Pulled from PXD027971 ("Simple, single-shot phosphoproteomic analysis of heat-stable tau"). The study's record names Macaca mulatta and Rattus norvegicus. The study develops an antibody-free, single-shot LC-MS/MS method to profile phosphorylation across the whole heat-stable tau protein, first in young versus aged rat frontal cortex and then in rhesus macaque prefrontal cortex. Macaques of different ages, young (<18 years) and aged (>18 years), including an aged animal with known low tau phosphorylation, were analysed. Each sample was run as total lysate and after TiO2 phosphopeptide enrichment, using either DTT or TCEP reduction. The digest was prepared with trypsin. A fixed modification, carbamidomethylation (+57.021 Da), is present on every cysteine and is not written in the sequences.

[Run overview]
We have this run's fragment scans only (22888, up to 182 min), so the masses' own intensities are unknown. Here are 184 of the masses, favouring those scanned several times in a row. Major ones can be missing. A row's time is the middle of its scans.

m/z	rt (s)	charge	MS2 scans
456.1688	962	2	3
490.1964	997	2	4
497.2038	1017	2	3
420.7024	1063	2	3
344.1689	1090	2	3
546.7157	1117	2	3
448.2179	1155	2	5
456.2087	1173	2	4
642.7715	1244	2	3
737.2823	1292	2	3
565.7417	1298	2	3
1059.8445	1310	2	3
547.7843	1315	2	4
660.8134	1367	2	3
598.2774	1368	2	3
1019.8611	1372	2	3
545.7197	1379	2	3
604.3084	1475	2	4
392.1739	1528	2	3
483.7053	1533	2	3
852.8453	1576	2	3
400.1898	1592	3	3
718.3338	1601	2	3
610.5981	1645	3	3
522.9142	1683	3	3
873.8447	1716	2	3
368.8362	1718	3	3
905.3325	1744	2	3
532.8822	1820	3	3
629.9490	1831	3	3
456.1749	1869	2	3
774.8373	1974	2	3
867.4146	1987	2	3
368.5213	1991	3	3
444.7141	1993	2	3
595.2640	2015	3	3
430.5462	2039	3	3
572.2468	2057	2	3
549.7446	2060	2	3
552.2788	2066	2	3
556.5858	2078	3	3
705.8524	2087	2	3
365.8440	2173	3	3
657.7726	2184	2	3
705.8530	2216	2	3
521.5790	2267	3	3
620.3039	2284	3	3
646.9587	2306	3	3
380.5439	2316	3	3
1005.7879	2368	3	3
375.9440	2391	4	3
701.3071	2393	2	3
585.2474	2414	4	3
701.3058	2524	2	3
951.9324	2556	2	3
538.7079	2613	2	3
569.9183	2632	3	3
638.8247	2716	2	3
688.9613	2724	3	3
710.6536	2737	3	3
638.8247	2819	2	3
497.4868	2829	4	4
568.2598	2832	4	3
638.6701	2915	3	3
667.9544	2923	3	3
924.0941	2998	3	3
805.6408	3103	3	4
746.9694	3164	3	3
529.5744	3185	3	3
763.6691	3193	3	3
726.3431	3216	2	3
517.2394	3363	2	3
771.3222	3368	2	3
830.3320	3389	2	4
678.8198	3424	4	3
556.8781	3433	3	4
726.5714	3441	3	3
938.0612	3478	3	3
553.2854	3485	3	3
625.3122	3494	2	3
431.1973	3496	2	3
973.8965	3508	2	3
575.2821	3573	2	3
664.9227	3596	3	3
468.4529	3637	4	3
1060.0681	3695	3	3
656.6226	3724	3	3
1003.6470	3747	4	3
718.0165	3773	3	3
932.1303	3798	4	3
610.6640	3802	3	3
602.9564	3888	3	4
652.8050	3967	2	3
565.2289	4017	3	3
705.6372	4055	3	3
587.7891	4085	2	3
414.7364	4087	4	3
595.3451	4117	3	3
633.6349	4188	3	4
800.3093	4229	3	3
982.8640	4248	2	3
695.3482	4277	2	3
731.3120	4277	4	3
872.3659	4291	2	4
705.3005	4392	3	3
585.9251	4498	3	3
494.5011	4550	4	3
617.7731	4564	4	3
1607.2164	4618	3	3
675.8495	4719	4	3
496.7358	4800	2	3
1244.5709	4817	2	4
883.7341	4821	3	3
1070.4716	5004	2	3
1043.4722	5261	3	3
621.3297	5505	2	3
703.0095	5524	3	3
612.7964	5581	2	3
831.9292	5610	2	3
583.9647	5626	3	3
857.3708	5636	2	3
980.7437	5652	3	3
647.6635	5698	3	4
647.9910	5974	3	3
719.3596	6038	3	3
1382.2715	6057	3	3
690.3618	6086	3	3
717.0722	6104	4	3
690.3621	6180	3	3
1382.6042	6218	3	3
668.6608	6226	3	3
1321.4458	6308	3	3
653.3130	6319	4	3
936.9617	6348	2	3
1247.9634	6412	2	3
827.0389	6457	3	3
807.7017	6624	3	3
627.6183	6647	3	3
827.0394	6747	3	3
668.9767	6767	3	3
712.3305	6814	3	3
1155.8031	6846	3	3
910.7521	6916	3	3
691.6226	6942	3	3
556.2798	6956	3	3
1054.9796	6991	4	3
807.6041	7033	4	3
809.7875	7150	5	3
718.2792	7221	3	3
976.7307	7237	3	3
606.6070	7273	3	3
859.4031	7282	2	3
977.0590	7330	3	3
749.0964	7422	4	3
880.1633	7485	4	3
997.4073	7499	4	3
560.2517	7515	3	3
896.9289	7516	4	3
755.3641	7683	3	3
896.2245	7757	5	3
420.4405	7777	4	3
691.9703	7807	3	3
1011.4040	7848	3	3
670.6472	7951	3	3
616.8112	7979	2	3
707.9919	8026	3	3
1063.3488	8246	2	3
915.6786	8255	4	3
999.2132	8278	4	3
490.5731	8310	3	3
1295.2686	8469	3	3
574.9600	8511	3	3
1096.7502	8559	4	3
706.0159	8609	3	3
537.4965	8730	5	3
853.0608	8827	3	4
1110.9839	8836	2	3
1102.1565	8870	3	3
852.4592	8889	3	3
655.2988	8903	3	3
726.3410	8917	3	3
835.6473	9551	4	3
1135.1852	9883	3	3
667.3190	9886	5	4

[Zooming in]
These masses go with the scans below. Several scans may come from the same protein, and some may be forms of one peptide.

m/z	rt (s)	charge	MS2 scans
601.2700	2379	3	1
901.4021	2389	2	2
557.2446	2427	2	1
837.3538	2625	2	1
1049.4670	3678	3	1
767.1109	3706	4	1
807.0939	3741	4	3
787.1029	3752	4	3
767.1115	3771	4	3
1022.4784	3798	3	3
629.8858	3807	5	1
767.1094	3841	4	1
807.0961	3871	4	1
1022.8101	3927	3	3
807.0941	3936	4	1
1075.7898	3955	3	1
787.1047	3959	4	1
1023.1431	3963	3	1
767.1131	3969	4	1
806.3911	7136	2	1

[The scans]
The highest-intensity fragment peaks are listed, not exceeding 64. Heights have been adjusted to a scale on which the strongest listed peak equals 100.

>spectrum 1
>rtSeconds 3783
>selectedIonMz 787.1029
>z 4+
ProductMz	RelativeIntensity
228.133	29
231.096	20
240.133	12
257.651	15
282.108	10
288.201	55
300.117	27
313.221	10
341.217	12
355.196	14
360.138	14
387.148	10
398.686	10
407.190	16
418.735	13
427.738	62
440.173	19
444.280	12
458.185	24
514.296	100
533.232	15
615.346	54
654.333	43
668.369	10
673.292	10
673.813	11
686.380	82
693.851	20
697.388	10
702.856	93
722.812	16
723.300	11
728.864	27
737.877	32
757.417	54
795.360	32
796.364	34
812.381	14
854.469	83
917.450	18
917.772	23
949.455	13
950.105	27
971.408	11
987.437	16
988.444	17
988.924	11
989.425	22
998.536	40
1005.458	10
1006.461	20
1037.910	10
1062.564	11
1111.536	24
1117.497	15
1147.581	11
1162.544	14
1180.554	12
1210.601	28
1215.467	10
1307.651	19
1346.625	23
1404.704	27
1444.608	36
Peaks accounted for: {"y2 +IR": 288.20, "y4 +PE": 514.30, "y4^2+": 257.65, "y5 +T": 615.35, "y6 +A": 686.38, "y7 +A": 757.42, "y8 +P": 854.47, "y8^2+": 427.74, "y12": 1210.60, "y13 +P": 1307.65, "y13^2+": 654.33, "y14 +P": 1404.70, "y14^2+": 702.86, "y6-18": 668.37, "y8-18^2+": 418.74, "y14-18^2+": 693.85, "internal-PAA": 240.13, "internal-PSD-18": 282.11, "internal-PSD": 300.12, "internal-PEK": 355.20, "internal-PSDS": 387.15, "internal-PPPD": 407.19, "internal-PSDSA": 458.19}
Top hit: AQPSDSAPEKGNKS[+79.9663]PS[+79.9663]PPPDGSPAATPEIR
Reliability: 25%
Alternative assignments: AQPSDS[+79.9663]APEKGNKS[+79.9663]PSPPPDGSPAATPEIR (20%); AQPS[+79.9663]DSAPEKGNKS[+79.9663]PSPPPDGSPAATPEIR (15%); AQPSDS[+79.9663]APEKGNKSPS[+79.9663]PPPDGSPAATPEIR (10%)
Same sequence; the site is what is uncertain.
From: Myc box-dependent-interacting protein 1 (Bin1, O08839, Rattus norvegicus), if the peptide is right

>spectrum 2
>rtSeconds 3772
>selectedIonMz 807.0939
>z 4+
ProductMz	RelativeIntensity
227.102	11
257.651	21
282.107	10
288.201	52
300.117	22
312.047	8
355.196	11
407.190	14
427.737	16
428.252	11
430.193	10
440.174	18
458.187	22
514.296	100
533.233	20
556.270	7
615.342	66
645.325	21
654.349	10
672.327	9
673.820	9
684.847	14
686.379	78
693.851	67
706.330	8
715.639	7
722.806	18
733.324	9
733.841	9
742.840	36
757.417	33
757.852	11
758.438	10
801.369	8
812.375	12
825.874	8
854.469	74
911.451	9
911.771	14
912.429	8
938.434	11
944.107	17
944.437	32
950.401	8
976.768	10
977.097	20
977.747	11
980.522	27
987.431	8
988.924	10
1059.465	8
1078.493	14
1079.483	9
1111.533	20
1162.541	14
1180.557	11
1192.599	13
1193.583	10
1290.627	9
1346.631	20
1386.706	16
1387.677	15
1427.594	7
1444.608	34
Peaks accounted for: {"y2 +IR": 288.20, "y4 +PE": 514.30, "y4^2+": 257.65, "y5 +T": 615.34, "y6 +A": 686.38, "y7 +A": 757.42, "y8 +P": 854.47, "y8^2+": 427.74, "y10 +GS[+79.9663]": 1078.49, "y14^2+": 742.84, "y12-98": 1192.60, "y13-98^2+": 645.33, "y14-98": 1386.71, "y14-98^2+": 693.85, "y14-18^2+": 733.84, "y16-98^2+": 825.87, "internal-PE": 227.10, "internal-PSD-18": 282.11, "internal-PSD": 300.12, "internal-PEK": 355.20, "internal-PPPD": 407.19, "internal-PSDSA": 458.19, "internal-PEKGNK": 654.35}
Top hit: AQPSDSAPEKGNKS[+79.9663]PS[+79.9663]PPPDGS[+79.9663]PAATPEIR
Reliability: 40%
Alternative assignments: AQPSDS[+79.9663]APEKGNKSPS[+79.9663]PPPDGS[+79.9663]PAATPEIR (15%); AQPS[+79.9663]DSAPEKGNKSPS[+79.9663]PPPDGS[+79.9663]PAATPEIR (15%); AQPSDS[+79.9663]APEKGNKS[+79.9663]PSPPPDGS[+79.9663]PAATPEIR (10%)
Same sequence; the site is what is uncertain.
From: Myc box-dependent-interacting protein 1 (Bin1, O08839, Rattus norvegicus), if the peptide is right

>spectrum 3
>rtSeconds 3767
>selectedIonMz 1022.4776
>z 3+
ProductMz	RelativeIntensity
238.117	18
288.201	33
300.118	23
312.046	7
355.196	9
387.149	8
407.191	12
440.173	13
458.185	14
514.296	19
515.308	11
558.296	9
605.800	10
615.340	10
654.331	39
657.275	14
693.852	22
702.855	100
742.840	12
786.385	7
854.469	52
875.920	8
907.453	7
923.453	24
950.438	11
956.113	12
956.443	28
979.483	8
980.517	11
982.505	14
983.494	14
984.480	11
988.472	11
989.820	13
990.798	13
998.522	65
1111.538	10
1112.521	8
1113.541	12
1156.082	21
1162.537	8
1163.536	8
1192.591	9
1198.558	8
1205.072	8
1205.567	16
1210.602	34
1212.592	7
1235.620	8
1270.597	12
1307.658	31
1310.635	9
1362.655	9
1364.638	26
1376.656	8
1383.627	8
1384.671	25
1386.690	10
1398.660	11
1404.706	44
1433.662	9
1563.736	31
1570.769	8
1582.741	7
Peaks accounted for: {"y2 +IR": 288.20, "y4 +PE": 514.30, "y5 +T": 615.34, "y8 +PAA": 854.47, "y10 +GS": 998.52, "y11 +D": 1113.54, "y12 +P": 1210.60, "y12^2+": 605.80, "y13 +P": 1307.66, "y13^2+": 654.33, "y14 +P": 1404.71, "y14^2+": 702.86, "y23^2+": 1205.07, "y28^2+": 1433.66, "y28^3+": 956.11, "b7": 657.28, "b13": 1310.64, "y10-18": 980.52, "y12-18": 1192.59, "y14-18": 1386.69, "y14-18^2+": 693.85, "y16-98": 1570.77, "y23-98^2+": 1156.08, "y28-98^2+": 1384.67, "b16-98": 1563.74, "prec-98^3+": 989.82, "internal-PSD": 300.12, "internal-PEK": 355.20, "internal-PSDS": 387.15, "internal-PPPD": 407.19, "internal-PSDSA": 458.19, "y28^3+ iso1": 956.44, "y23^2+ iso1": 1205.57}
Top hit: AQPSDSAPEKGNKSPS[+79.9663]PPPDGSPAATPEIR
Reliability: 55%
Alternative assignments: AQPSDSAPEKGNKS[+79.9663]PSPPPDGSPAATPEIR (35%)
Same sequence; the site is what is uncertain.
From: Myc box-dependent-interacting protein 1 (Bin1, O08839, Rattus norvegicus)

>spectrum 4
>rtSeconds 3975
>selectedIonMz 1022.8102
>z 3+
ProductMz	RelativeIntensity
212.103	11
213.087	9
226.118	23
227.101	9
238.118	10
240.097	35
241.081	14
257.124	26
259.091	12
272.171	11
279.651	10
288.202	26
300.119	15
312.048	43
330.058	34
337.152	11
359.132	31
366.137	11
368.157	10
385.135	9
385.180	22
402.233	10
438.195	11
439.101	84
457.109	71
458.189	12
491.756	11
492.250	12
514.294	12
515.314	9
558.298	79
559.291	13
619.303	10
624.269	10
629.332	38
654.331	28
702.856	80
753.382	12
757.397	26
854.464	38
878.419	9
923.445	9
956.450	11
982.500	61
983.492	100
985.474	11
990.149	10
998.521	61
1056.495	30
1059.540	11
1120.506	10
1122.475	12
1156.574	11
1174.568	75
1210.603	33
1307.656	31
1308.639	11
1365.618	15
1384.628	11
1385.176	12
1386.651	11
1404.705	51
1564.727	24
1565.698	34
Peaks accounted for: {"y2 +IR": 288.20, "y4 +PE": 514.29, "y8": 854.46, "y10 +GS": 998.52, "y12 +PD": 1210.60, "y13 +P": 1307.66, "y13^2+": 654.33, "y14 +P": 1404.71, "y14^2+": 702.86, "internal-PSD": 300.12, "internal-PSDSA": 458.19}
Top hit: AQPSDSAPEKGNKS[+79.9663]PSPPPDGSPAATPEIR isolated at M+1
Reliability: 25%
Alternative assignments: AQPSDSAPEKGNKSPS[+79.9663]PPPDGSPAATPEIR isolated at M+1 (10%); AQPSDS[+79.9663]APEKGNKSPSPPPDGSPAATPEIR isolated at M+1 (10%); AQPS[+79.9663]DSAPEKGNKSPSPPPDGSPAATPEIR isolated at M+1 (5%)
Same sequence; the site is what is uncertain.
From: Myc box-dependent-interacting protein 1 (Bin1, O08839, Rattus norvegicus), if the peptide is right

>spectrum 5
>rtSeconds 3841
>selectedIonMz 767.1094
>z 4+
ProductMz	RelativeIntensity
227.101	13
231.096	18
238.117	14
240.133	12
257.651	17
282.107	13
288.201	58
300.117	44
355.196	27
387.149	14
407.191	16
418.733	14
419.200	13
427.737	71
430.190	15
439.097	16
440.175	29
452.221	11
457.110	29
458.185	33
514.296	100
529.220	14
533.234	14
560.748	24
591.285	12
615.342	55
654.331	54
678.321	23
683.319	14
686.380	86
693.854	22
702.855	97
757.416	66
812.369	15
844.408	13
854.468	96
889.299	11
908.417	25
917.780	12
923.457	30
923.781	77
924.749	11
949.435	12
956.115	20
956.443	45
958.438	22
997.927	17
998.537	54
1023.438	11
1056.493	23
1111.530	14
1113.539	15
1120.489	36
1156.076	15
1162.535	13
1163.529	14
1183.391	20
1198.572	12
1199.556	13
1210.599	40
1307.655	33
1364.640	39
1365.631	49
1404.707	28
Peaks accounted for: {"y2 +IR": 288.20, "y4 +PE": 514.30, "y4^2+": 257.65, "y5 +T": 615.34, "y6 +A": 686.38, "y7 +A": 757.42, "y8 +P": 854.47, "y8^2+": 427.74, "y11 +DGS": 1113.54, "y12 +P": 1210.60, "y13 +P": 1307.66, "y13^2+": 654.33, "y14 +P": 1404.71, "y14^2+": 702.86, "y28^3+": 956.12, "y8-18^2+": 418.73, "y14-18^2+": 693.85, "y23-98^2+": 1156.08, "internal-PE": 227.10, "internal-PAA": 240.13, "internal-PSD-18": 282.11, "internal-PSD": 300.12, "internal-PEK": 355.20, "internal-PSDS": 387.15, "internal-PPPD": 407.19, "internal-PSDSA": 458.19, "y28^3+ iso1": 956.44}
Top hit: AQPSDSAPEKGNKS[+79.9663]PSPPPDGSPAATPEIR
Reliability: 50%
Alternative assignments: AQPSDSAPEKGNKSPS[+79.9663]PPPDGSPAATPEIR (25%); AQPSDS[+79.9663]APEKGNKSPSPPPDGSPAATPEIR (10%); AQPS[+79.9663]DSAPEKGNKSPSPPPDGSPAATPEIR (5%)
Same sequence; the site is what is uncertain.
From: Myc box-dependent-interacting protein 1 (Bin1, O08839, Rattus norvegicus)

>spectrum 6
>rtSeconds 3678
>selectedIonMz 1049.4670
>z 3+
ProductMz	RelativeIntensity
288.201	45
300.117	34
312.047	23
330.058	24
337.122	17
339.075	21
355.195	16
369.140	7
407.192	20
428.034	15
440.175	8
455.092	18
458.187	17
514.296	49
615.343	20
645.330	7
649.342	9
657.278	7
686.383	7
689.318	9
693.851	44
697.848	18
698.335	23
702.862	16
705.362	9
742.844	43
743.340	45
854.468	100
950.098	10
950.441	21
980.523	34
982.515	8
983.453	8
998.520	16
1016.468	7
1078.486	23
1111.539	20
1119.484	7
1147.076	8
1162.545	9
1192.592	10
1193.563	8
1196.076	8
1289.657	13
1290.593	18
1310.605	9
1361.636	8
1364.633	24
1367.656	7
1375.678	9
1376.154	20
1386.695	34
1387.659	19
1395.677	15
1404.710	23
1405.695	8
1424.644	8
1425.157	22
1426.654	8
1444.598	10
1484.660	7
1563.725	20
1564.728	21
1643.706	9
Peaks accounted for: {"y2 +IR": 288.20, "y4 +PE": 514.30, "y5 +T": 615.34, "y6 +A": 686.38, "y8 +PA": 854.47, "y10 +GS[+79.9663]": 1078.49, "y14": 1484.66, "y14^2+": 742.84, "b7": 657.28, "b13": 1310.61, "y10-98": 980.52, "y12-98": 1192.59, "y13-98": 1289.66, "y13-98^2+": 645.33, "y14-98": 1386.70, "y14-98^2+": 693.85, "y23-98^2+": 1196.08, "y28-98^2+": 1424.64, "b16-98": 1563.73, "b16-18": 1643.71, "prec-98^3+": 1016.47, "internal-PSD": 300.12, "internal-PEK": 355.20, "internal-PPPD": 407.19, "internal-PSDSA": 458.19, "y14^2+ iso1": 743.34, "y28-98^2+ iso1": 1425.16, "b16-98 iso1": 1564.73}
Top hit: AQPSDSAPEKGNKS[+79.9663]PSPPPDGS[+79.9663]PAATPEIR isolated at M+1
Reliability: 45%
Alternative assignments: AQPSDSAPEKGNKSPS[+79.9663]PPPDGS[+79.9663]PAATPEIR isolated at M+1 (40%)
Same sequence; the site is what is uncertain.
From: Myc box-dependent-interacting protein 1 (Bin1, O08839, Rattus norvegicus)

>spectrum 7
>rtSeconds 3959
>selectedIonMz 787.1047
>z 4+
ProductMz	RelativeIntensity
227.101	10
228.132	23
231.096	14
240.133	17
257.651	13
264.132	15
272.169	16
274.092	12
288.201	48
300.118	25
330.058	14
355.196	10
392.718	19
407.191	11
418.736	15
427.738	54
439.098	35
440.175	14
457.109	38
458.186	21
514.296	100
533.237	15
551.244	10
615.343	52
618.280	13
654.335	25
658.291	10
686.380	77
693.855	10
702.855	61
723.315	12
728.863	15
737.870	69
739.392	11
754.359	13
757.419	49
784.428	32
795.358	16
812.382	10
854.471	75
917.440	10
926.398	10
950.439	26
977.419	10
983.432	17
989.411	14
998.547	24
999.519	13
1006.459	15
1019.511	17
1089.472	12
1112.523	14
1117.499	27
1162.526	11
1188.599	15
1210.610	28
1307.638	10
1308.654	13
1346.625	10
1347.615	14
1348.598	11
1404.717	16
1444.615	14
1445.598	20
Peaks accounted for: {"y2 +IR": 288.20, "y4 +PE": 514.30, "y4^2+": 257.65, "y5 +T": 615.34, "y6 +A": 686.38, "y7 +A": 757.42, "y8 +P": 854.47, "y8^2+": 427.74, "y12": 1210.61, "y13 +P": 1307.64, "y13^2+": 654.34, "y14 +P": 1404.72, "y14^2+": 702.86, "y8-18^2+": 418.74, "y14-18^2+": 693.86, "internal-PE": 227.10, "internal-PAA": 240.13, "internal-PSD": 300.12, "internal-PEK": 355.20, "internal-PPPD": 407.19, "internal-PSDSA": 458.19, "internal-PPPDGS": 551.24}
Top hit: AQPSDSAPEKGNKS[+79.9663]PS[+79.9663]PPPDGSPAATPEIR
Reliability: 25%
Alternative assignments: AQPSDS[+79.9663]APEKGNKS[+79.9663]PSPPPDGSPAATPEIR (20%); AQPS[+79.9663]DSAPEKGNKS[+79.9663]PSPPPDGSPAATPEIR (15%); AQPSDS[+79.9663]APEKGNKSPS[+79.9663]PPPDGSPAATPEIR (15%)
Same sequence; the site is what is uncertain.
From: Myc box-dependent-interacting protein 1 (Bin1, O08839, Rattus norvegicus), if the peptide is right

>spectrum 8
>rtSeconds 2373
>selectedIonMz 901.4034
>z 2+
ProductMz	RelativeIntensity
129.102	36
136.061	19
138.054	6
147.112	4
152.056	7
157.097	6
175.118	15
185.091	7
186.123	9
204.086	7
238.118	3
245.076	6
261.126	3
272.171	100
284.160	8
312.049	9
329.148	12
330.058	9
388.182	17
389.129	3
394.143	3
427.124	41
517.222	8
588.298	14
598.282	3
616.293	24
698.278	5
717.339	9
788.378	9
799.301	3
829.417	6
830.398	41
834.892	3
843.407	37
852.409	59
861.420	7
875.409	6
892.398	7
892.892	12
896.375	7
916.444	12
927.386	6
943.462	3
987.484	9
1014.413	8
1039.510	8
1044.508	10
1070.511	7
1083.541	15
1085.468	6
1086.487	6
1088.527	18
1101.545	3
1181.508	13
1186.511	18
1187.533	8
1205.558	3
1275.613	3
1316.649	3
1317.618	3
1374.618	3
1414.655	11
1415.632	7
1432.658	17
Peaks accounted for: {"y1 +R": 175.12, "y2 +P": 272.17, "y6": 698.28, "y9 +SAA": 927.39, "y10 +S": 1014.41, "y11 +A": 1085.47, "y12 +T": 1186.51, "b2 +KG": 186.12, "b4 +SD": 388.18, "b5 +E": 517.22, "b6 +V": 616.29, "b7 +T": 717.34, "b8 +A": 788.38, "b9 +S": 875.41, "b13": 1205.56, "y9-98": 829.42, "y10-98": 916.44, "y11-98": 987.48, "y12-98": 1088.53, "y14-98": 1316.65, "b6-18": 598.28, "b16-98": 1432.66, "a6": 588.30, "prec-98^2+": 852.41, "prec-18^2+": 892.40, "prec-17^2+": 892.89, "internal-DE": 245.08, "internal-GSDE": 389.13, "internal-TGTS[+79.9663]": 427.12}
Top hit: KGSDEVTASSAATGTS[+79.9663]PR
Reliability: 95%
From: Calpastatin (Cast, P27321, Rattus norvegicus)

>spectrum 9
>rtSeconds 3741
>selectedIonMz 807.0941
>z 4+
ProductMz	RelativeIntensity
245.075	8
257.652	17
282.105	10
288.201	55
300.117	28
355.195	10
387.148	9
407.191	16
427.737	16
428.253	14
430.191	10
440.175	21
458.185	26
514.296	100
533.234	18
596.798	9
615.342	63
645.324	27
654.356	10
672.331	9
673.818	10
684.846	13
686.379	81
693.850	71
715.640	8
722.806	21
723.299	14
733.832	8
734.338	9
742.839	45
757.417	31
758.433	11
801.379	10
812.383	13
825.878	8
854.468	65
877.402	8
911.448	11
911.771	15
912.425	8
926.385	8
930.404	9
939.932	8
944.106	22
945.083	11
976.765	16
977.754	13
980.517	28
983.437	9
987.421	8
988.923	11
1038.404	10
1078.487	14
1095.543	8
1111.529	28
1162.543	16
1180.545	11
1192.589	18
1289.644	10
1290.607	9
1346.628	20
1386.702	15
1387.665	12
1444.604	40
Peaks accounted for: {"y2 +IR": 288.20, "y4 +PE": 514.30, "y4^2+": 257.65, "y5 +T": 615.34, "y6 +A": 686.38, "y7 +A": 757.42, "y8 +P": 854.47, "y8^2+": 427.74, "y10 +GS[+79.9663]": 1078.49, "y14^2+": 742.84, "y10-98": 980.52, "y11-98": 1095.54, "y12-98": 1192.59, "y12-98^2+": 596.80, "y13-98": 1289.64, "y13-98^2+": 645.32, "y14-98": 1386.70, "y14-98^2+": 693.85, "y14-18^2+": 733.83, "y16-98^2+": 825.88, "internal-PSD-18": 282.11, "internal-PSD": 300.12, "internal-PEK": 355.20, "internal-PSDS": 387.15, "internal-PPPD": 407.19, "internal-PSDSA": 458.19, "internal-PEKGNK": 654.36, "y14-18^2+ iso1": 734.34}
Top hit: AQPSDSAPEKGNKS[+79.9663]PS[+79.9663]PPPDGS[+79.9663]PAATPEIR
Reliability: 30%
Alternative assignments: AQPSDS[+79.9663]APEKGNKSPS[+79.9663]PPPDGS[+79.9663]PAATPEIR (15%); AQPS[+79.9663]DSAPEKGNKSPS[+79.9663]PPPDGS[+79.9663]PAATPEIR (15%); AQPSDS[+79.9663]APEKGNKS[+79.9663]PSPPPDGS[+79.9663]PAATPEIR (15%)
Same sequence; the site is what is uncertain.
From: Myc box-dependent-interacting protein 1 (Bin1, O08839, Rattus norvegicus), if the peptide is right

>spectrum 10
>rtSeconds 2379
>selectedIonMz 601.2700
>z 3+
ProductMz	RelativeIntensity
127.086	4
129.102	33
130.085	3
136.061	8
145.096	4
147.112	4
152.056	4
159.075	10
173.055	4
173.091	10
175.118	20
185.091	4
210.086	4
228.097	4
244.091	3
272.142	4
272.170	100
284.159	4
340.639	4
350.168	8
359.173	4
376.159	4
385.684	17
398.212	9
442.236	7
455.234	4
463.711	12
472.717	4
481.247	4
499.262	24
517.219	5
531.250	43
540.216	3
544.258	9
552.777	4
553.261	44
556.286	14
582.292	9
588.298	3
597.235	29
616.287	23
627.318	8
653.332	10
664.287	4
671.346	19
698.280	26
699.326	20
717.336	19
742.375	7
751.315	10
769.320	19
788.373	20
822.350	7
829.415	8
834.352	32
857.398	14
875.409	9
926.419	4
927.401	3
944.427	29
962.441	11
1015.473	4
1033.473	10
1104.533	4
Same neutral mass as scan 8, in a different charge state and at about the same time. Recurring here: that scan's b5, b6, b7, b8, b9, y1, y2 and y6.
Peaks accounted for: {"y1 +R": 175.12, "y2 +P": 272.17, "y4 +TS[+79.9663]": 540.22, "y5 +G": 597.24, "y6 +T": 698.28, "y7 +A": 769.32, "b5": 517.22, "b6 +V": 616.29, "b7 +T": 717.34, "b7^2+": 359.17, "b8 +A": 788.37, "b9 +S": 875.41, "b10 +S": 962.44, "b11 +A": 1033.47, "y4-98": 442.24, "y5-98": 499.26, "y6-18^2+": 340.64, "y7-98": 671.35, "y7-18": 751.32, "y7-18^2+": 376.16, "y8-98": 742.38, "y8-18": 822.35, "y9-98": 829.42, "b7-18": 699.33, "b7-18^2+": 350.17, "b8-18^2+": 385.68, "b9-18": 857.40, "b10-18": 944.43, "b10-18^2+": 472.72, "b11-18": 1015.47, "a6": 588.30, "internal-TA-28": 145.10, "internal-AS": 159.08, "internal-TA": 173.09}
Top hit: KGSDEVTASSAATGTS[+79.9663]PR
Reliability: 95%
From: Calpastatin (Cast, P27321, Rattus norvegicus)

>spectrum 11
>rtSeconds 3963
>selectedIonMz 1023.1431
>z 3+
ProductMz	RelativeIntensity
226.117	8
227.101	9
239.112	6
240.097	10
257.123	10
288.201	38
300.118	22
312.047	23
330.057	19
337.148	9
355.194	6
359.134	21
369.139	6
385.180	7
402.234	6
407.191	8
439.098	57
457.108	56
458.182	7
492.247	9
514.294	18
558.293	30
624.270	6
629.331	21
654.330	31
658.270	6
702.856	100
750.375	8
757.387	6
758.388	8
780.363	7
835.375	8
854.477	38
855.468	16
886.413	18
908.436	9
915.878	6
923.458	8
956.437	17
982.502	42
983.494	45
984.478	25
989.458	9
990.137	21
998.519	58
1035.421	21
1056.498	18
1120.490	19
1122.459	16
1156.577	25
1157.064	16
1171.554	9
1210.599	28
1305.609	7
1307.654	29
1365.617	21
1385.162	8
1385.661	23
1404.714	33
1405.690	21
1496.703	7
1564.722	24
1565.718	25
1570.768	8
Peaks accounted for: {"y2 +IR": 288.20, "y4 +PE": 514.29, "y8": 854.48, "y10 +GS": 998.52, "y12 +PD": 1210.60, "y13 +P": 1307.65, "y13^2+": 654.33, "y14 +P": 1404.71, "y14^2+": 702.86, "y16-18": 1570.77, "internal-PSD": 300.12, "internal-PEK": 355.19, "internal-PPPD": 407.19, "internal-PSDSA": 458.18}
Top hit: AQPSDSAPEKGNKS[+79.9663]PSPPPDGSPAATPEIR isolated at M+2
Reliability: 30%
Alternative assignments: AQPSDSAPEKGNKSPS[+79.9663]PPPDGSPAATPEIR isolated at M+2 (25%); AQPS[+79.9663]DSAPEKGN[+0.9840]KSPSPPPDGSPAATPEIR isolated at M+1 (20%); AQPSDS[+79.9663]APEKGNKSPSPPPDGSPAATPEIR isolated at M+2 (5%)
From: Myc box-dependent-interacting protein 1 (Bin1, O08839, Rattus norvegicus), if the peptide is right

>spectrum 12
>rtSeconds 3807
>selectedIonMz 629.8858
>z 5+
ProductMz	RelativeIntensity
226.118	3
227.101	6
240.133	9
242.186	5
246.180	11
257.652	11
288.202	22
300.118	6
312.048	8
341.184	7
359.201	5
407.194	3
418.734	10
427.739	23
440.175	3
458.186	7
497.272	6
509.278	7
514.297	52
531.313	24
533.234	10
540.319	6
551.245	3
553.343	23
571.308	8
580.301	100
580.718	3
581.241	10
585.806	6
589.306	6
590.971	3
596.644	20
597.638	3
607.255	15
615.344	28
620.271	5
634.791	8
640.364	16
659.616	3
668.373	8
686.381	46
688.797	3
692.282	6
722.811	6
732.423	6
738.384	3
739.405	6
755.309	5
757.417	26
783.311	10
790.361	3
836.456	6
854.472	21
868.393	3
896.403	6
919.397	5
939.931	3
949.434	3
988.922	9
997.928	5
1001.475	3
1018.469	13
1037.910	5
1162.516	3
Peaks accounted for: {"y2 +IR": 288.20, "y4 +PE": 514.30, "y4^2+": 257.65, "y5 +T": 615.34, "y6 +A": 686.38, "y7 +A": 757.42, "y8 +P": 854.47, "y8^2+": 427.74, "y4-17": 497.27, "y6-18": 668.37, "y7-18": 739.41, "y8-18": 836.46, "y8-18^2+": 418.73, "internal-PAA": 240.13, "internal-PSD": 300.12, "internal-PPPD": 407.19, "internal-PSDSA": 458.19}
Top hit: AQPSDSAPEKGNKSPS[+79.9663]PPPDGS[+79.9663]PAATPEIR
Reliability: 15%
Alternative assignments: AQPSDSAPEKGNKS[+79.9663]PSPPPDGS[+79.9663]PAATPEIR (15%); AQPSDS[+79.9663]APEKGNKSPSPPPDGS[+79.9663]PAATPEIR (10%); AQPS[+79.9663]DSAPEKGNKSPSPPPDGS[+79.9663]PAATPEIR (5%)
Same sequence; the site is what is uncertain.
From: Myc box-dependent-interacting protein 1 (Bin1, O08839, Rattus norvegicus), if the peptide is right

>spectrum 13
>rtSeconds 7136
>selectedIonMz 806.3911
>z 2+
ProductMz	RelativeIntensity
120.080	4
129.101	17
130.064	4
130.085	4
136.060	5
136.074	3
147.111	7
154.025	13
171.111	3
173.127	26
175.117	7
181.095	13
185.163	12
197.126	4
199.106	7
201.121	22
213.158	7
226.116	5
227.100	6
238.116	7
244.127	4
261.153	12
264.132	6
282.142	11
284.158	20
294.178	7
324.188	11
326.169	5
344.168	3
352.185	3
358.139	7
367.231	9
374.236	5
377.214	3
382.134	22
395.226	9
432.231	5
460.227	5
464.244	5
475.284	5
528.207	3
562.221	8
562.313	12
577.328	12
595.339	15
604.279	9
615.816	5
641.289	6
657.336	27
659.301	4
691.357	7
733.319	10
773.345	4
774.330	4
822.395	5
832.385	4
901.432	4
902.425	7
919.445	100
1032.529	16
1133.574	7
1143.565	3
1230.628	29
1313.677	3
Peaks accounted for: {"y1 +K": 147.11, "y2 +N": 261.15, "y3 +L": 374.24, "y4 +T": 475.28, "y5 +S": 562.31, "y6 +E": 691.36, "y7 +M": 822.40, "y8 +P": 919.45, "y8^2+": 460.23, "y9 +L": 1032.53, "y10 +T": 1133.57, "y11 +P": 1230.63, "y11^2+": 615.82, "b2 +SL": 201.12, "b3 +T[+79.9663]": 382.13, "y1-18": 129.10, "y1-17": 130.09, "y2-17": 244.13, "y8-18": 901.43, "y8-17": 902.43, "y12-98^2+": 657.34, "b3-98": 284.16, "b5-18": 562.22, "b6-98": 595.34, "a2": 173.13, "internal-PT-28": 171.11, "internal-PT-18": 181.10, "internal-PT": 199.11, "internal-PME": 358.14, "internal-PMESTL": 659.30}
Top hit: SLT[+79.9663]PTLPMESTLNK
Reliability: 99%
From: Calpastatin (Cast, P27321, Rattus norvegicus)

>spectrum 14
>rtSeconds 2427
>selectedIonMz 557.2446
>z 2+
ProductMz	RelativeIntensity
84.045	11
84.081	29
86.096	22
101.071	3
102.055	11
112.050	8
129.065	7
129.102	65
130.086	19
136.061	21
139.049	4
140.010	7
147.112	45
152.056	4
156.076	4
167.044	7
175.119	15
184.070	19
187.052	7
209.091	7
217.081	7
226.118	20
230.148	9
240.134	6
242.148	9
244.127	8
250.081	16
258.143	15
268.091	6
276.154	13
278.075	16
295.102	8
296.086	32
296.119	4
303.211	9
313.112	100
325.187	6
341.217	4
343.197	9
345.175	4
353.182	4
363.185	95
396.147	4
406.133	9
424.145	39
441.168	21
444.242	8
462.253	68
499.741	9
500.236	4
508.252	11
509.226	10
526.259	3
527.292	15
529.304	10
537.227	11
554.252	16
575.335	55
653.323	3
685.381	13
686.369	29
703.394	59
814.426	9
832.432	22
Peaks accounted for: {"y1 +K": 147.11, "y2 +E": 276.15, "y3 +S": 363.19, "y4 +V": 462.25, "y5 +I": 575.34, "y6 +Q": 703.39, "y7 +E": 832.43, "y1-18": 129.10, "y1-17": 130.09, "y2-18": 258.14, "y3-18": 345.18, "y4-18": 444.24, "y6-18": 685.38, "y6-17": 686.37, "y6-18^2+": 343.20, "y7-18": 814.43, "b2-98": 184.07, "b3-98": 313.11, "b4-98": 441.17, "b5-98": 554.25, "b6-98": 653.32, "a1": 140.01, "prec-98^2+": 508.25, "internal-SE": 217.08, "internal-QI": 242.15, "internal-QIV": 341.22, "imm. E-18": 84.05, "imm. K-17": 84.08, "imm. L/I": 86.10, "imm. Q": 101.07, "imm. E": 102.06}
Top hit: S[+79.9663]NEQIVSEK
Reliability: 99%
From: Calpastatin (Cast, P27321, Rattus norvegicus)

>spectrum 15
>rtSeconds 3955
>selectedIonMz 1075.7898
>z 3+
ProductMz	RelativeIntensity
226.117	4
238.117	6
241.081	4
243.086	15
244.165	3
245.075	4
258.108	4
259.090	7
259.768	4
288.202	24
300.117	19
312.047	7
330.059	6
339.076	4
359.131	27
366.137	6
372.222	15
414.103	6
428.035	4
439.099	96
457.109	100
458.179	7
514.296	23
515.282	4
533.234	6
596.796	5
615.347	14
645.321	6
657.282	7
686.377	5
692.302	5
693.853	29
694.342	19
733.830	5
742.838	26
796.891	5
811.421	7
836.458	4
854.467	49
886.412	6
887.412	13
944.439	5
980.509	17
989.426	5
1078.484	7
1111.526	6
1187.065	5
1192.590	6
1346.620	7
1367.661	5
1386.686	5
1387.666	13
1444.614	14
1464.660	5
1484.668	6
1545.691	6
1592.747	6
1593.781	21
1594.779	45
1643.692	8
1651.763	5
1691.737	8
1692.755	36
Peaks accounted for: {"y2 +IR": 288.20, "y4 +PE": 514.30, "y5 +T": 615.35, "y6 +A": 686.38, "y8 +PA": 854.47, "y10 +GS[+79.9663]": 1078.48, "y14": 1484.67, "y14^2+": 742.84, "b7": 657.28, "y8-18": 836.46, "y10-98": 980.51, "y12-98": 1192.59, "y12-98^2+": 596.80, "y13-98^2+": 645.32, "y14-98": 1386.69, "y14-98^2+": 693.85, "y14-18^2+": 733.83, "b16-98": 1643.69, "internal-PSD": 300.12}
Top hit: AQPSDSAPEKGNKS[+79.9663]PS[+79.9663]PPPDGS[+79.9663]PAATPEIR
Reliability: 70%
From: Myc box-dependent-interacting protein 1 (Bin1, O08839, Rattus norvegicus), if the peptide is right

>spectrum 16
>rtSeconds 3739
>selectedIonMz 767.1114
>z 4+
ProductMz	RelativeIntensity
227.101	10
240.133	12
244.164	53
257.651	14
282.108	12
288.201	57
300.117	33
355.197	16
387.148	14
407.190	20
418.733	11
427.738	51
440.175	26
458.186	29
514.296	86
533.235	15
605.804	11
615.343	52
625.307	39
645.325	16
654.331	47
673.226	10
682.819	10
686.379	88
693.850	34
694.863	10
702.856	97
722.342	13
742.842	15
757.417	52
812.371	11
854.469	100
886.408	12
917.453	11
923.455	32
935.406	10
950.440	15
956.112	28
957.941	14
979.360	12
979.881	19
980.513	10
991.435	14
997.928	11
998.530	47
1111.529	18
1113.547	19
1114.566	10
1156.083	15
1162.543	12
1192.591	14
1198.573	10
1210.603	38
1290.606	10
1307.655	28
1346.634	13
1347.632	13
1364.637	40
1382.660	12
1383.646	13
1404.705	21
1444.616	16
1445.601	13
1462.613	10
Peaks accounted for: {"y2 +IR": 288.20, "y4 +PE": 514.30, "y4^2+": 257.65, "y5 +T": 615.34, "y6 +A": 686.38, "y7 +A": 757.42, "y8 +P": 854.47, "y8^2+": 427.74, "y10 +GS": 998.53, "y11 +D": 1113.55, "y12 +P": 1210.60, "y12^2+": 605.80, "y13 +P": 1307.66, "y13^2+": 654.33, "y14 +P": 1404.71, "y14^2+": 702.86, "y28^3+": 956.11, "y8-18^2+": 418.73, "y10-18": 980.51, "y12-18": 1192.59, "y13-18^2+": 645.33, "y14-18^2+": 693.85, "y23-98^2+": 1156.08, "internal-PE": 227.10, "internal-PAA": 240.13, "internal-PSD-18": 282.11, "internal-PSD": 300.12, "internal-PEK": 355.20, "internal-PSDS": 387.15, "internal-PPPD": 407.19, "internal-PSDSA": 458.19}
Top hit: AQPSDSAPEKGNKS[+79.9663]PSPPPDGSPAATPEIR
Reliability: 55%
Alternative assignments: AQPSDSAPEKGNKSPS[+79.9663]PPPDGSPAATPEIR (25%)
Same sequence; the site is what is uncertain.
From: Myc box-dependent-interacting protein 1 (Bin1, O08839, Rattus norvegicus), if the peptide is right

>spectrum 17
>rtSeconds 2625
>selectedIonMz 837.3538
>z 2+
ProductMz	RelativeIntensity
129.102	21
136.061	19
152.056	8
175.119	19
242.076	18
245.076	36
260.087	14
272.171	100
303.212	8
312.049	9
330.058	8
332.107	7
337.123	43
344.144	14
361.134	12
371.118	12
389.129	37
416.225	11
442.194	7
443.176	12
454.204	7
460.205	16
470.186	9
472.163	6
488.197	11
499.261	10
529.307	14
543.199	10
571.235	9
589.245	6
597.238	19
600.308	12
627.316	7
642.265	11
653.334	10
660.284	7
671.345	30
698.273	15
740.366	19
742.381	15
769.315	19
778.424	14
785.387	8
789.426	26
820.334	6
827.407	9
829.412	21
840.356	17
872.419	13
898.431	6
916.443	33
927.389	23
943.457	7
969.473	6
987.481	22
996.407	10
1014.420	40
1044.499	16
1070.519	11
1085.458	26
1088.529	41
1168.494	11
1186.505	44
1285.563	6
Compared with scan 10, the neutral mass is about 128.10 Da lighter. Recurring here: that scan's y1, y2, y5 and y7. Moved by the same mass: that scan's b5 to 389.13 (b4 here), b6 to 488.20 (b5 here), b7 to 589.25 (b6 here), b8 to 660.28 (b7 here).
Peaks accounted for: {"y1 +R": 175.12, "y2 +P": 272.17, "y5 +GTS[+79.9663]": 597.24, "y7 +AT": 769.32, "y8 +A": 840.36, "y9 +S": 927.39, "y10 +S": 1014.42, "y11 +A": 1085.46, "y12 +T": 1186.51, "y13 +V": 1285.56, "b3 +GSD": 260.09, "b4 +E": 389.13, "b5 +V": 488.20, "b6 +T": 589.25, "b7 +A": 660.28, "y5-98": 499.26, "y6-98": 600.31, "y7-98": 671.35, "y8-98": 742.38, "y9-98": 829.41, "y10-98": 916.44, "y10-18": 996.41, "y11-98": 987.48, "y12-98": 1088.53, "y12-18": 1168.49, "b3-18": 242.08, "b4-18": 371.12, "b5-18": 470.19, "b6-18": 571.24, "b7-18": 642.27, "a4": 361.13, "a5": 460.21, "internal-DE": 245.08, "internal-SDE": 332.11, "internal-DEV": 344.14}
Top hit: GSDEVTASSAATGTS[+79.9663]PR
Reliability: 98%
From: Calpastatin (Cast, P27321, Rattus norvegicus)

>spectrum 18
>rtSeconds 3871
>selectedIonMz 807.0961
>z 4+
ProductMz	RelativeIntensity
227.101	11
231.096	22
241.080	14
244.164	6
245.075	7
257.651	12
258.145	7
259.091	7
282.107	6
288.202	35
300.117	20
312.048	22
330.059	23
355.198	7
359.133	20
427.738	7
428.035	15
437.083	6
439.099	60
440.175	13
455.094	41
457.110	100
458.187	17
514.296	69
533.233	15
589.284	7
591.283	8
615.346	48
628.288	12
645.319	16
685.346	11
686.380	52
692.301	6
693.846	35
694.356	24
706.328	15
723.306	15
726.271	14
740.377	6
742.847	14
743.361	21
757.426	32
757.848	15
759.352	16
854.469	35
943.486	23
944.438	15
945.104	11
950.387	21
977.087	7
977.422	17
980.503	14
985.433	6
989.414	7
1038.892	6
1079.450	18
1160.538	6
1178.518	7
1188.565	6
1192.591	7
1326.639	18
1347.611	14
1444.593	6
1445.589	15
Peaks accounted for: {"y2 +IR": 288.20, "y4 +PE": 514.30, "y4^2+": 257.65, "y5 +T": 615.35, "y6 +A": 686.38, "y7 +A": 757.43, "y8 +P": 854.47, "y8^2+": 427.74, "y14^2+": 742.85, "y10-98": 980.50, "y12-98": 1192.59, "y13-98^2+": 645.32, "y14-98^2+": 693.85, "internal-PSD-18": 282.11, "internal-PSD": 300.12, "internal-PEK": 355.20, "internal-PSDSA": 458.19}
Top hit: AQPSDSAPEKGNKS[+79.9663]PS[+79.9663]PPPDGS[+79.9663]PAATPEIR
Reliability: 25%
Alternative assignments: AQPSDS[+79.9663]APEKGNKS[+79.9663]PSPPPDGS[+79.9663]PAATPEIR (15%); AQPS[+79.9663]DSAPEKGNKS[+79.9663]PSPPPDGS[+79.9663]PAATPEIR (10%); AQPSDS[+79.9663]APEKGNKSPS[+79.9663]PPPDGS[+79.9663]PAATPEIR (10%)
Same sequence; the site is what is uncertain.
From: Myc box-dependent-interacting protein 1 (Bin1, O08839, Rattus norvegicus), if the peptide is right

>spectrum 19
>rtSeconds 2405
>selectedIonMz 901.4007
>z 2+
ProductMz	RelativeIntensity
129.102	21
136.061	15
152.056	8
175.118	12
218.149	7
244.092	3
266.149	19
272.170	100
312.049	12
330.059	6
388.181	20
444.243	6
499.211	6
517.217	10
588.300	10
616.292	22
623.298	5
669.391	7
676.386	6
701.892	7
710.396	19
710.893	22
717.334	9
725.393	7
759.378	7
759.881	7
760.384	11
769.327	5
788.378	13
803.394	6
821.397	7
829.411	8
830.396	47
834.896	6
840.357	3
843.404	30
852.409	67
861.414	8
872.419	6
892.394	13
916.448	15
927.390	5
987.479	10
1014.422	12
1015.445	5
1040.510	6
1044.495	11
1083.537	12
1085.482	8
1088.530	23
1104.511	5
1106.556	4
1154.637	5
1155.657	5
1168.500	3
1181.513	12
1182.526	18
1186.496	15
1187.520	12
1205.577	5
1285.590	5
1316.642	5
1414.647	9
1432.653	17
The same neutral mass as scan 10, in a different charge state and at about the same time. Shared peaks include that scan's b5, b6, b7, b8, y1, y2 and y7.
Peaks accounted for: {"y1 +R": 175.12, "y2 +P": 272.17, "y7": 769.33, "y8 +A": 840.36, "y9 +S": 927.39, "y10 +S": 1014.42, "y12 +TA": 1186.50, "y13 +V": 1285.59, "b4": 388.18, "b5 +E": 517.22, "b6 +V": 616.29, "b7 +T": 717.33, "b8 +A": 788.38, "b12": 1104.51, "y9-98": 829.41, "y10-98": 916.45, "y11-98": 987.48, "y12-98": 1088.53, "y12-18": 1168.50, "y14-98": 1316.64, "b5-18": 499.21, "b16-98": 1432.65, "a6": 588.30, "a8": 760.38, "prec-98^2+": 852.41, "prec-18^2+": 892.39}
Top hit: KGSDEVTASSAATGTS[+79.9663]PR
Reliability: 95%
From: Calpastatin (Cast, P27321, Rattus norvegicus)

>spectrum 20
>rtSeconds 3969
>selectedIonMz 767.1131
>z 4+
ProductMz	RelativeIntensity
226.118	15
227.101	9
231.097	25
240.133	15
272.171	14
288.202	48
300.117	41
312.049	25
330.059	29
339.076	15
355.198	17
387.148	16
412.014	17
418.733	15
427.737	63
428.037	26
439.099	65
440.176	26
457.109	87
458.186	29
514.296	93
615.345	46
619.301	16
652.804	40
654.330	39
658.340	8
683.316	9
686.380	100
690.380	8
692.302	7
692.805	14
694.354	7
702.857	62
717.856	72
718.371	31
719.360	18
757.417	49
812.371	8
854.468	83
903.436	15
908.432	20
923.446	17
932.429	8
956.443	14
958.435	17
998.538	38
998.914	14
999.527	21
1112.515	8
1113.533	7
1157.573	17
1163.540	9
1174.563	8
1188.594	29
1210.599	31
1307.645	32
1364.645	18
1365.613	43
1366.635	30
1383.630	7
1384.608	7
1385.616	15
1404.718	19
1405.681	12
Peaks accounted for: {"y2 +IR": 288.20, "y4 +PE": 514.30, "y5 +T": 615.35, "y6 +A": 686.38, "y7 +A": 757.42, "y8 +P": 854.47, "y8^2+": 427.74, "y12": 1210.60, "y13 +P": 1307.65, "y13^2+": 654.33, "y14 +P": 1404.72, "y14^2+": 702.86, "y8-18^2+": 418.73, "internal-QP": 226.12, "internal-PE": 227.10, "internal-PAA": 240.13, "internal-PSD": 300.12, "internal-PEK": 355.20, "internal-PSDS": 387.15, "internal-PSDSA": 458.19}
Top hit: AQPSDSAPEKGNKS[+79.9663]PSPPPDGSPAATPEIR
Reliability: 40%
Alternative assignments: AQPSDSAPEKGNKSPS[+79.9663]PPPDGSPAATPEIR (20%); AQPSDS[+79.9663]APEKGNKSPSPPPDGSPAATPEIR (15%); AQPS[+79.9663]DSAPEKGNKSPSPPPDGSPAATPEIR (15%)
Same sequence; the site is what is uncertain.
From: Myc box-dependent-interacting protein 1 (Bin1, O08839, Rattus norvegicus)

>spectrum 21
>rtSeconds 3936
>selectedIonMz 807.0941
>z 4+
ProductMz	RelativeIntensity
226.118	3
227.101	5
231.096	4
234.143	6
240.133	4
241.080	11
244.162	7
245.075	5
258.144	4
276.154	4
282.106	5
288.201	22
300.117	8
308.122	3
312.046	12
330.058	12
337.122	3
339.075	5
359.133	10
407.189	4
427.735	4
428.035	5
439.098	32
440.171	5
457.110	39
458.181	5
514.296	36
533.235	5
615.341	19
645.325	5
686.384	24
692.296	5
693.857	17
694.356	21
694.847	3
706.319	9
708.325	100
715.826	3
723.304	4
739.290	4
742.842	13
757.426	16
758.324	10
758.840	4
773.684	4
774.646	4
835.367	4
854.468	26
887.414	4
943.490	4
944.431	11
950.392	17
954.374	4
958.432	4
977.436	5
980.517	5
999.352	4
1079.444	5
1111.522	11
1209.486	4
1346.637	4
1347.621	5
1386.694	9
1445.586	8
Peaks accounted for: {"y2 +IR": 288.20, "y4 +PE": 514.30, "y5 +T": 615.34, "y6 +A": 686.38, "y7 +A": 757.43, "y8 +P": 854.47, "y8^2+": 427.74, "y14^2+": 742.84, "y19^2+": 1079.44, "y10-98": 980.52, "y13-98^2+": 645.33, "y14-98": 1386.69, "y14-98^2+": 693.86, "internal-PAA": 240.13, "internal-PSD-18": 282.11, "internal-PSD": 300.12, "internal-PPPD": 407.19, "y14-98^2+ iso1": 694.36}
Top hit: AQPSDSAPEKGNKS[+79.9663]PS[+79.9663]PPPDGS[+79.9663]PAATPEIR
Reliability: 25%
Alternative assignments: AQPSDS[+79.9663]APEKGNKS[+79.9663]PSPPPDGS[+79.9663]PAATPEIR (15%); AQPS[+79.9663]DSAPEKGNKS[+79.9663]PSPPPDGS[+79.9663]PAATPEIR (15%); AQPSDS[+79.9663]APEKGNKSPS[+79.9663]PPPDGS[+79.9663]PAATPEIR (10%)
Same sequence; the site is what is uncertain.
From: Myc box-dependent-interacting protein 1 (Bin1, O08839, Rattus norvegicus), if the peptide is right

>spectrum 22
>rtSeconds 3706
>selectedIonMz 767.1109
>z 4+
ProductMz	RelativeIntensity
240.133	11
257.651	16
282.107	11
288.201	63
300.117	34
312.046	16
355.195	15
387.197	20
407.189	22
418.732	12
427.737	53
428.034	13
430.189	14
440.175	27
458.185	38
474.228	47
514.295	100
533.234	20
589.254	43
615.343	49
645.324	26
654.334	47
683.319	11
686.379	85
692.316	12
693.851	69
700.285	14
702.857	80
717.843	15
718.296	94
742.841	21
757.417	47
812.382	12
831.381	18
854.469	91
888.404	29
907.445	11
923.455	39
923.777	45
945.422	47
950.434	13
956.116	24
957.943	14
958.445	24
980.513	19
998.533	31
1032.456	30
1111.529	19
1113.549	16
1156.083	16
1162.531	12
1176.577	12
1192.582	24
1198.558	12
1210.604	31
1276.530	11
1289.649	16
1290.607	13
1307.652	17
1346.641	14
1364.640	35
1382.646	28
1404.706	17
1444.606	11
Peaks accounted for: {"y2 +IR": 288.20, "y4 +PE": 514.30, "y4^2+": 257.65, "y5 +T": 615.34, "y6 +A": 686.38, "y7 +A": 757.42, "y8 +P": 854.47, "y8^2+": 427.74, "y11 +DGS": 1113.55, "y12 +P": 1210.60, "y13 +P": 1307.65, "y13^2+": 654.33, "y14 +P": 1404.71, "y14^2+": 702.86, "y28^3+": 956.12, "y8-18^2+": 418.73, "y10-18": 980.51, "y12-18": 1192.58, "y13-18": 1289.65, "y13-18^2+": 645.32, "y14-18^2+": 693.85, "y23-98^2+": 1156.08, "internal-PAA": 240.13, "internal-PSD-18": 282.11, "internal-PSD": 300.12, "internal-PEK": 355.20, "internal-PPPD": 407.19, "internal-PSDSA": 458.19}
Top hit: AQPSDSAPEKGNKS[+79.9663]PSPPPDGSPAATPEIR
Reliability: 50%
Alternative assignments: AQPSDSAPEKGNKSPS[+79.9663]PPPDGSPAATPEIR (30%); AQPSDS[+79.9663]APEKGNKSPSPPPDGSPAATPEIR (5%)
Same sequence; the site is what is uncertain.
From: Myc box-dependent-interacting protein 1 (Bin1, O08839, Rattus norvegicus)

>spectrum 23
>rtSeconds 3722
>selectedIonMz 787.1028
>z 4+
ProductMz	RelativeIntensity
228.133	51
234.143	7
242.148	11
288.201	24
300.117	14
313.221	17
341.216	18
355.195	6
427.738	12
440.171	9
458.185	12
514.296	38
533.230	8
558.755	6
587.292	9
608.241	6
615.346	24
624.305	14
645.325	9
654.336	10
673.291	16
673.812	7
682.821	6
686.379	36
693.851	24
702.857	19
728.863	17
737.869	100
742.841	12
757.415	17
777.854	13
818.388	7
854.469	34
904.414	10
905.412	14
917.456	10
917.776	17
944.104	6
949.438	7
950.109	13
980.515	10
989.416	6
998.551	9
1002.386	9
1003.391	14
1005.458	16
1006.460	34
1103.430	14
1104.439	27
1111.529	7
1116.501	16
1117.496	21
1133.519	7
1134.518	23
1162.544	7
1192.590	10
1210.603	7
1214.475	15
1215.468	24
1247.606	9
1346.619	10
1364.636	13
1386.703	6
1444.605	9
Peaks accounted for: {"y2 +IR": 288.20, "y4 +PE": 514.30, "y5 +T": 615.35, "y6 +A": 686.38, "y7 +A": 757.42, "y8 +P": 854.47, "y8^2+": 427.74, "y14^2+": 742.84, "y10-98": 980.52, "y12-98": 1192.59, "y13-98^2+": 645.33, "y14-98": 1386.70, "y14-98^2+": 693.85, "internal-PSD": 300.12, "internal-PEK": 355.20, "internal-PSDSA": 458.19}
Top hit: AQPSDSAPEKGNKS[+79.9663]PSPPPDGS[+79.9663]PAATPEIR
Reliability: 30%
Alternative assignments: AQPSDSAPEKGNKSPS[+79.9663]PPPDGS[+79.9663]PAATPEIR (25%); AQPSDS[+79.9663]APEKGNKSPSPPPDGS[+79.9663]PAATPEIR (10%); AQPS[+79.9663]DSAPEKGNKSPSPPPDGS[+79.9663]PAATPEIR (10%)
Same sequence; the site is what is uncertain.
From: Myc box-dependent-interacting protein 1 (Bin1, O08839, Rattus norvegicus), if the peptide is right

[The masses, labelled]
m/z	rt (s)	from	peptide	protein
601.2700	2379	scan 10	KGSDEVTASSAATGTS[+79.9663]PR	Cast
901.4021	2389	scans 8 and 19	KGSDEVTASSAATGTS[+79.9663]PR	Cast
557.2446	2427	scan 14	S[+79.9663]NEQIVSEK	Cast
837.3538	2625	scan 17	GSDEVTASSAATGTS[+79.9663]PR	Cast
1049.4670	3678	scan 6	AQPSDSAPEKGNKS[+79.9663]PSPPPDGS[+79.9663]PAATPEIR isolated at M+1 (site uncertain)	Bin1
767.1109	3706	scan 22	AQPSDSAPEKGNKS[+79.9663]PSPPPDGSPAATPEIR (site uncertain)	Bin1
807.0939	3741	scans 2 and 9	AQPSDSAPEKGNKS[+79.9663]PS[+79.9663]PPPDGS[+79.9663]PAATPEIR (only a guess)	Bin1, if the peptide is right
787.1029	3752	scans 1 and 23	AQPSDSAPEKGNKS[+79.9663]PSPPPDGS[+79.9663]PAATPEIR (only a guess)	Bin1, if the peptide is right
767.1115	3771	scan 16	AQPSDSAPEKGNKS[+79.9663]PSPPPDGSPAATPEIR (uncertain)	Bin1, if the peptide is right
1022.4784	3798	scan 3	AQPSDSAPEKGNKSPS[+79.9663]PPPDGSPAATPEIR (site uncertain)	Bin1
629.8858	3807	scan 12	AQPSDSAPEKGNKSPS[+79.9663]PPPDGS[+79.9663]PAATPEIR (only a guess)	Bin1, if the peptide is right
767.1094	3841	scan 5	AQPSDSAPEKGNKS[+79.9663]PSPPPDGSPAATPEIR (site uncertain)	Bin1
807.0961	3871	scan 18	AQPSDSAPEKGNKS[+79.9663]PS[+79.9663]PPPDGS[+79.9663]PAATPEIR (only a guess)	Bin1, if the peptide is right
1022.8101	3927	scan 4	AQPSDSAPEKGNKS[+79.9663]PSPPPDGSPAATPEIR isolated at M+1 (only a guess)	Bin1, if the peptide is right
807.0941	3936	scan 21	AQPSDSAPEKGNKS[+79.9663]PS[+79.9663]PPPDGS[+79.9663]PAATPEIR (only a guess)	Bin1, if the peptide is right
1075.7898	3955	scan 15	AQPSDSAPEKGNKS[+79.9663]PS[+79.9663]PPPDGS[+79.9663]PAATPEIR (uncertain)	Bin1, if the peptide is right
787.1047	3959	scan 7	AQPSDSAPEKGNKS[+79.9663]PS[+79.9663]PPPDGSPAATPEIR (only a guess)	Bin1, if the peptide is right
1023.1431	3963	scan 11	AQPSDSAPEKGNKS[+79.9663]PSPPPDGSPAATPEIR isolated at M+2 (only a guess)	Bin1, if the peptide is right
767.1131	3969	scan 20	AQPSDSAPEKGNKS[+79.9663]PSPPPDGSPAATPEIR (site uncertain)	Bin1
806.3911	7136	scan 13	SLT[+79.9663]PTLPMESTLNK	Cast

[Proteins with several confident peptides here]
- Scans 8, 10, 13, 14, 17 and 19: 4 peptides of Calpastatin (Cast, P27321, Rattus norvegicus). These scans cover residues 42-59, 122-130 and 171-184 of its 713 residues.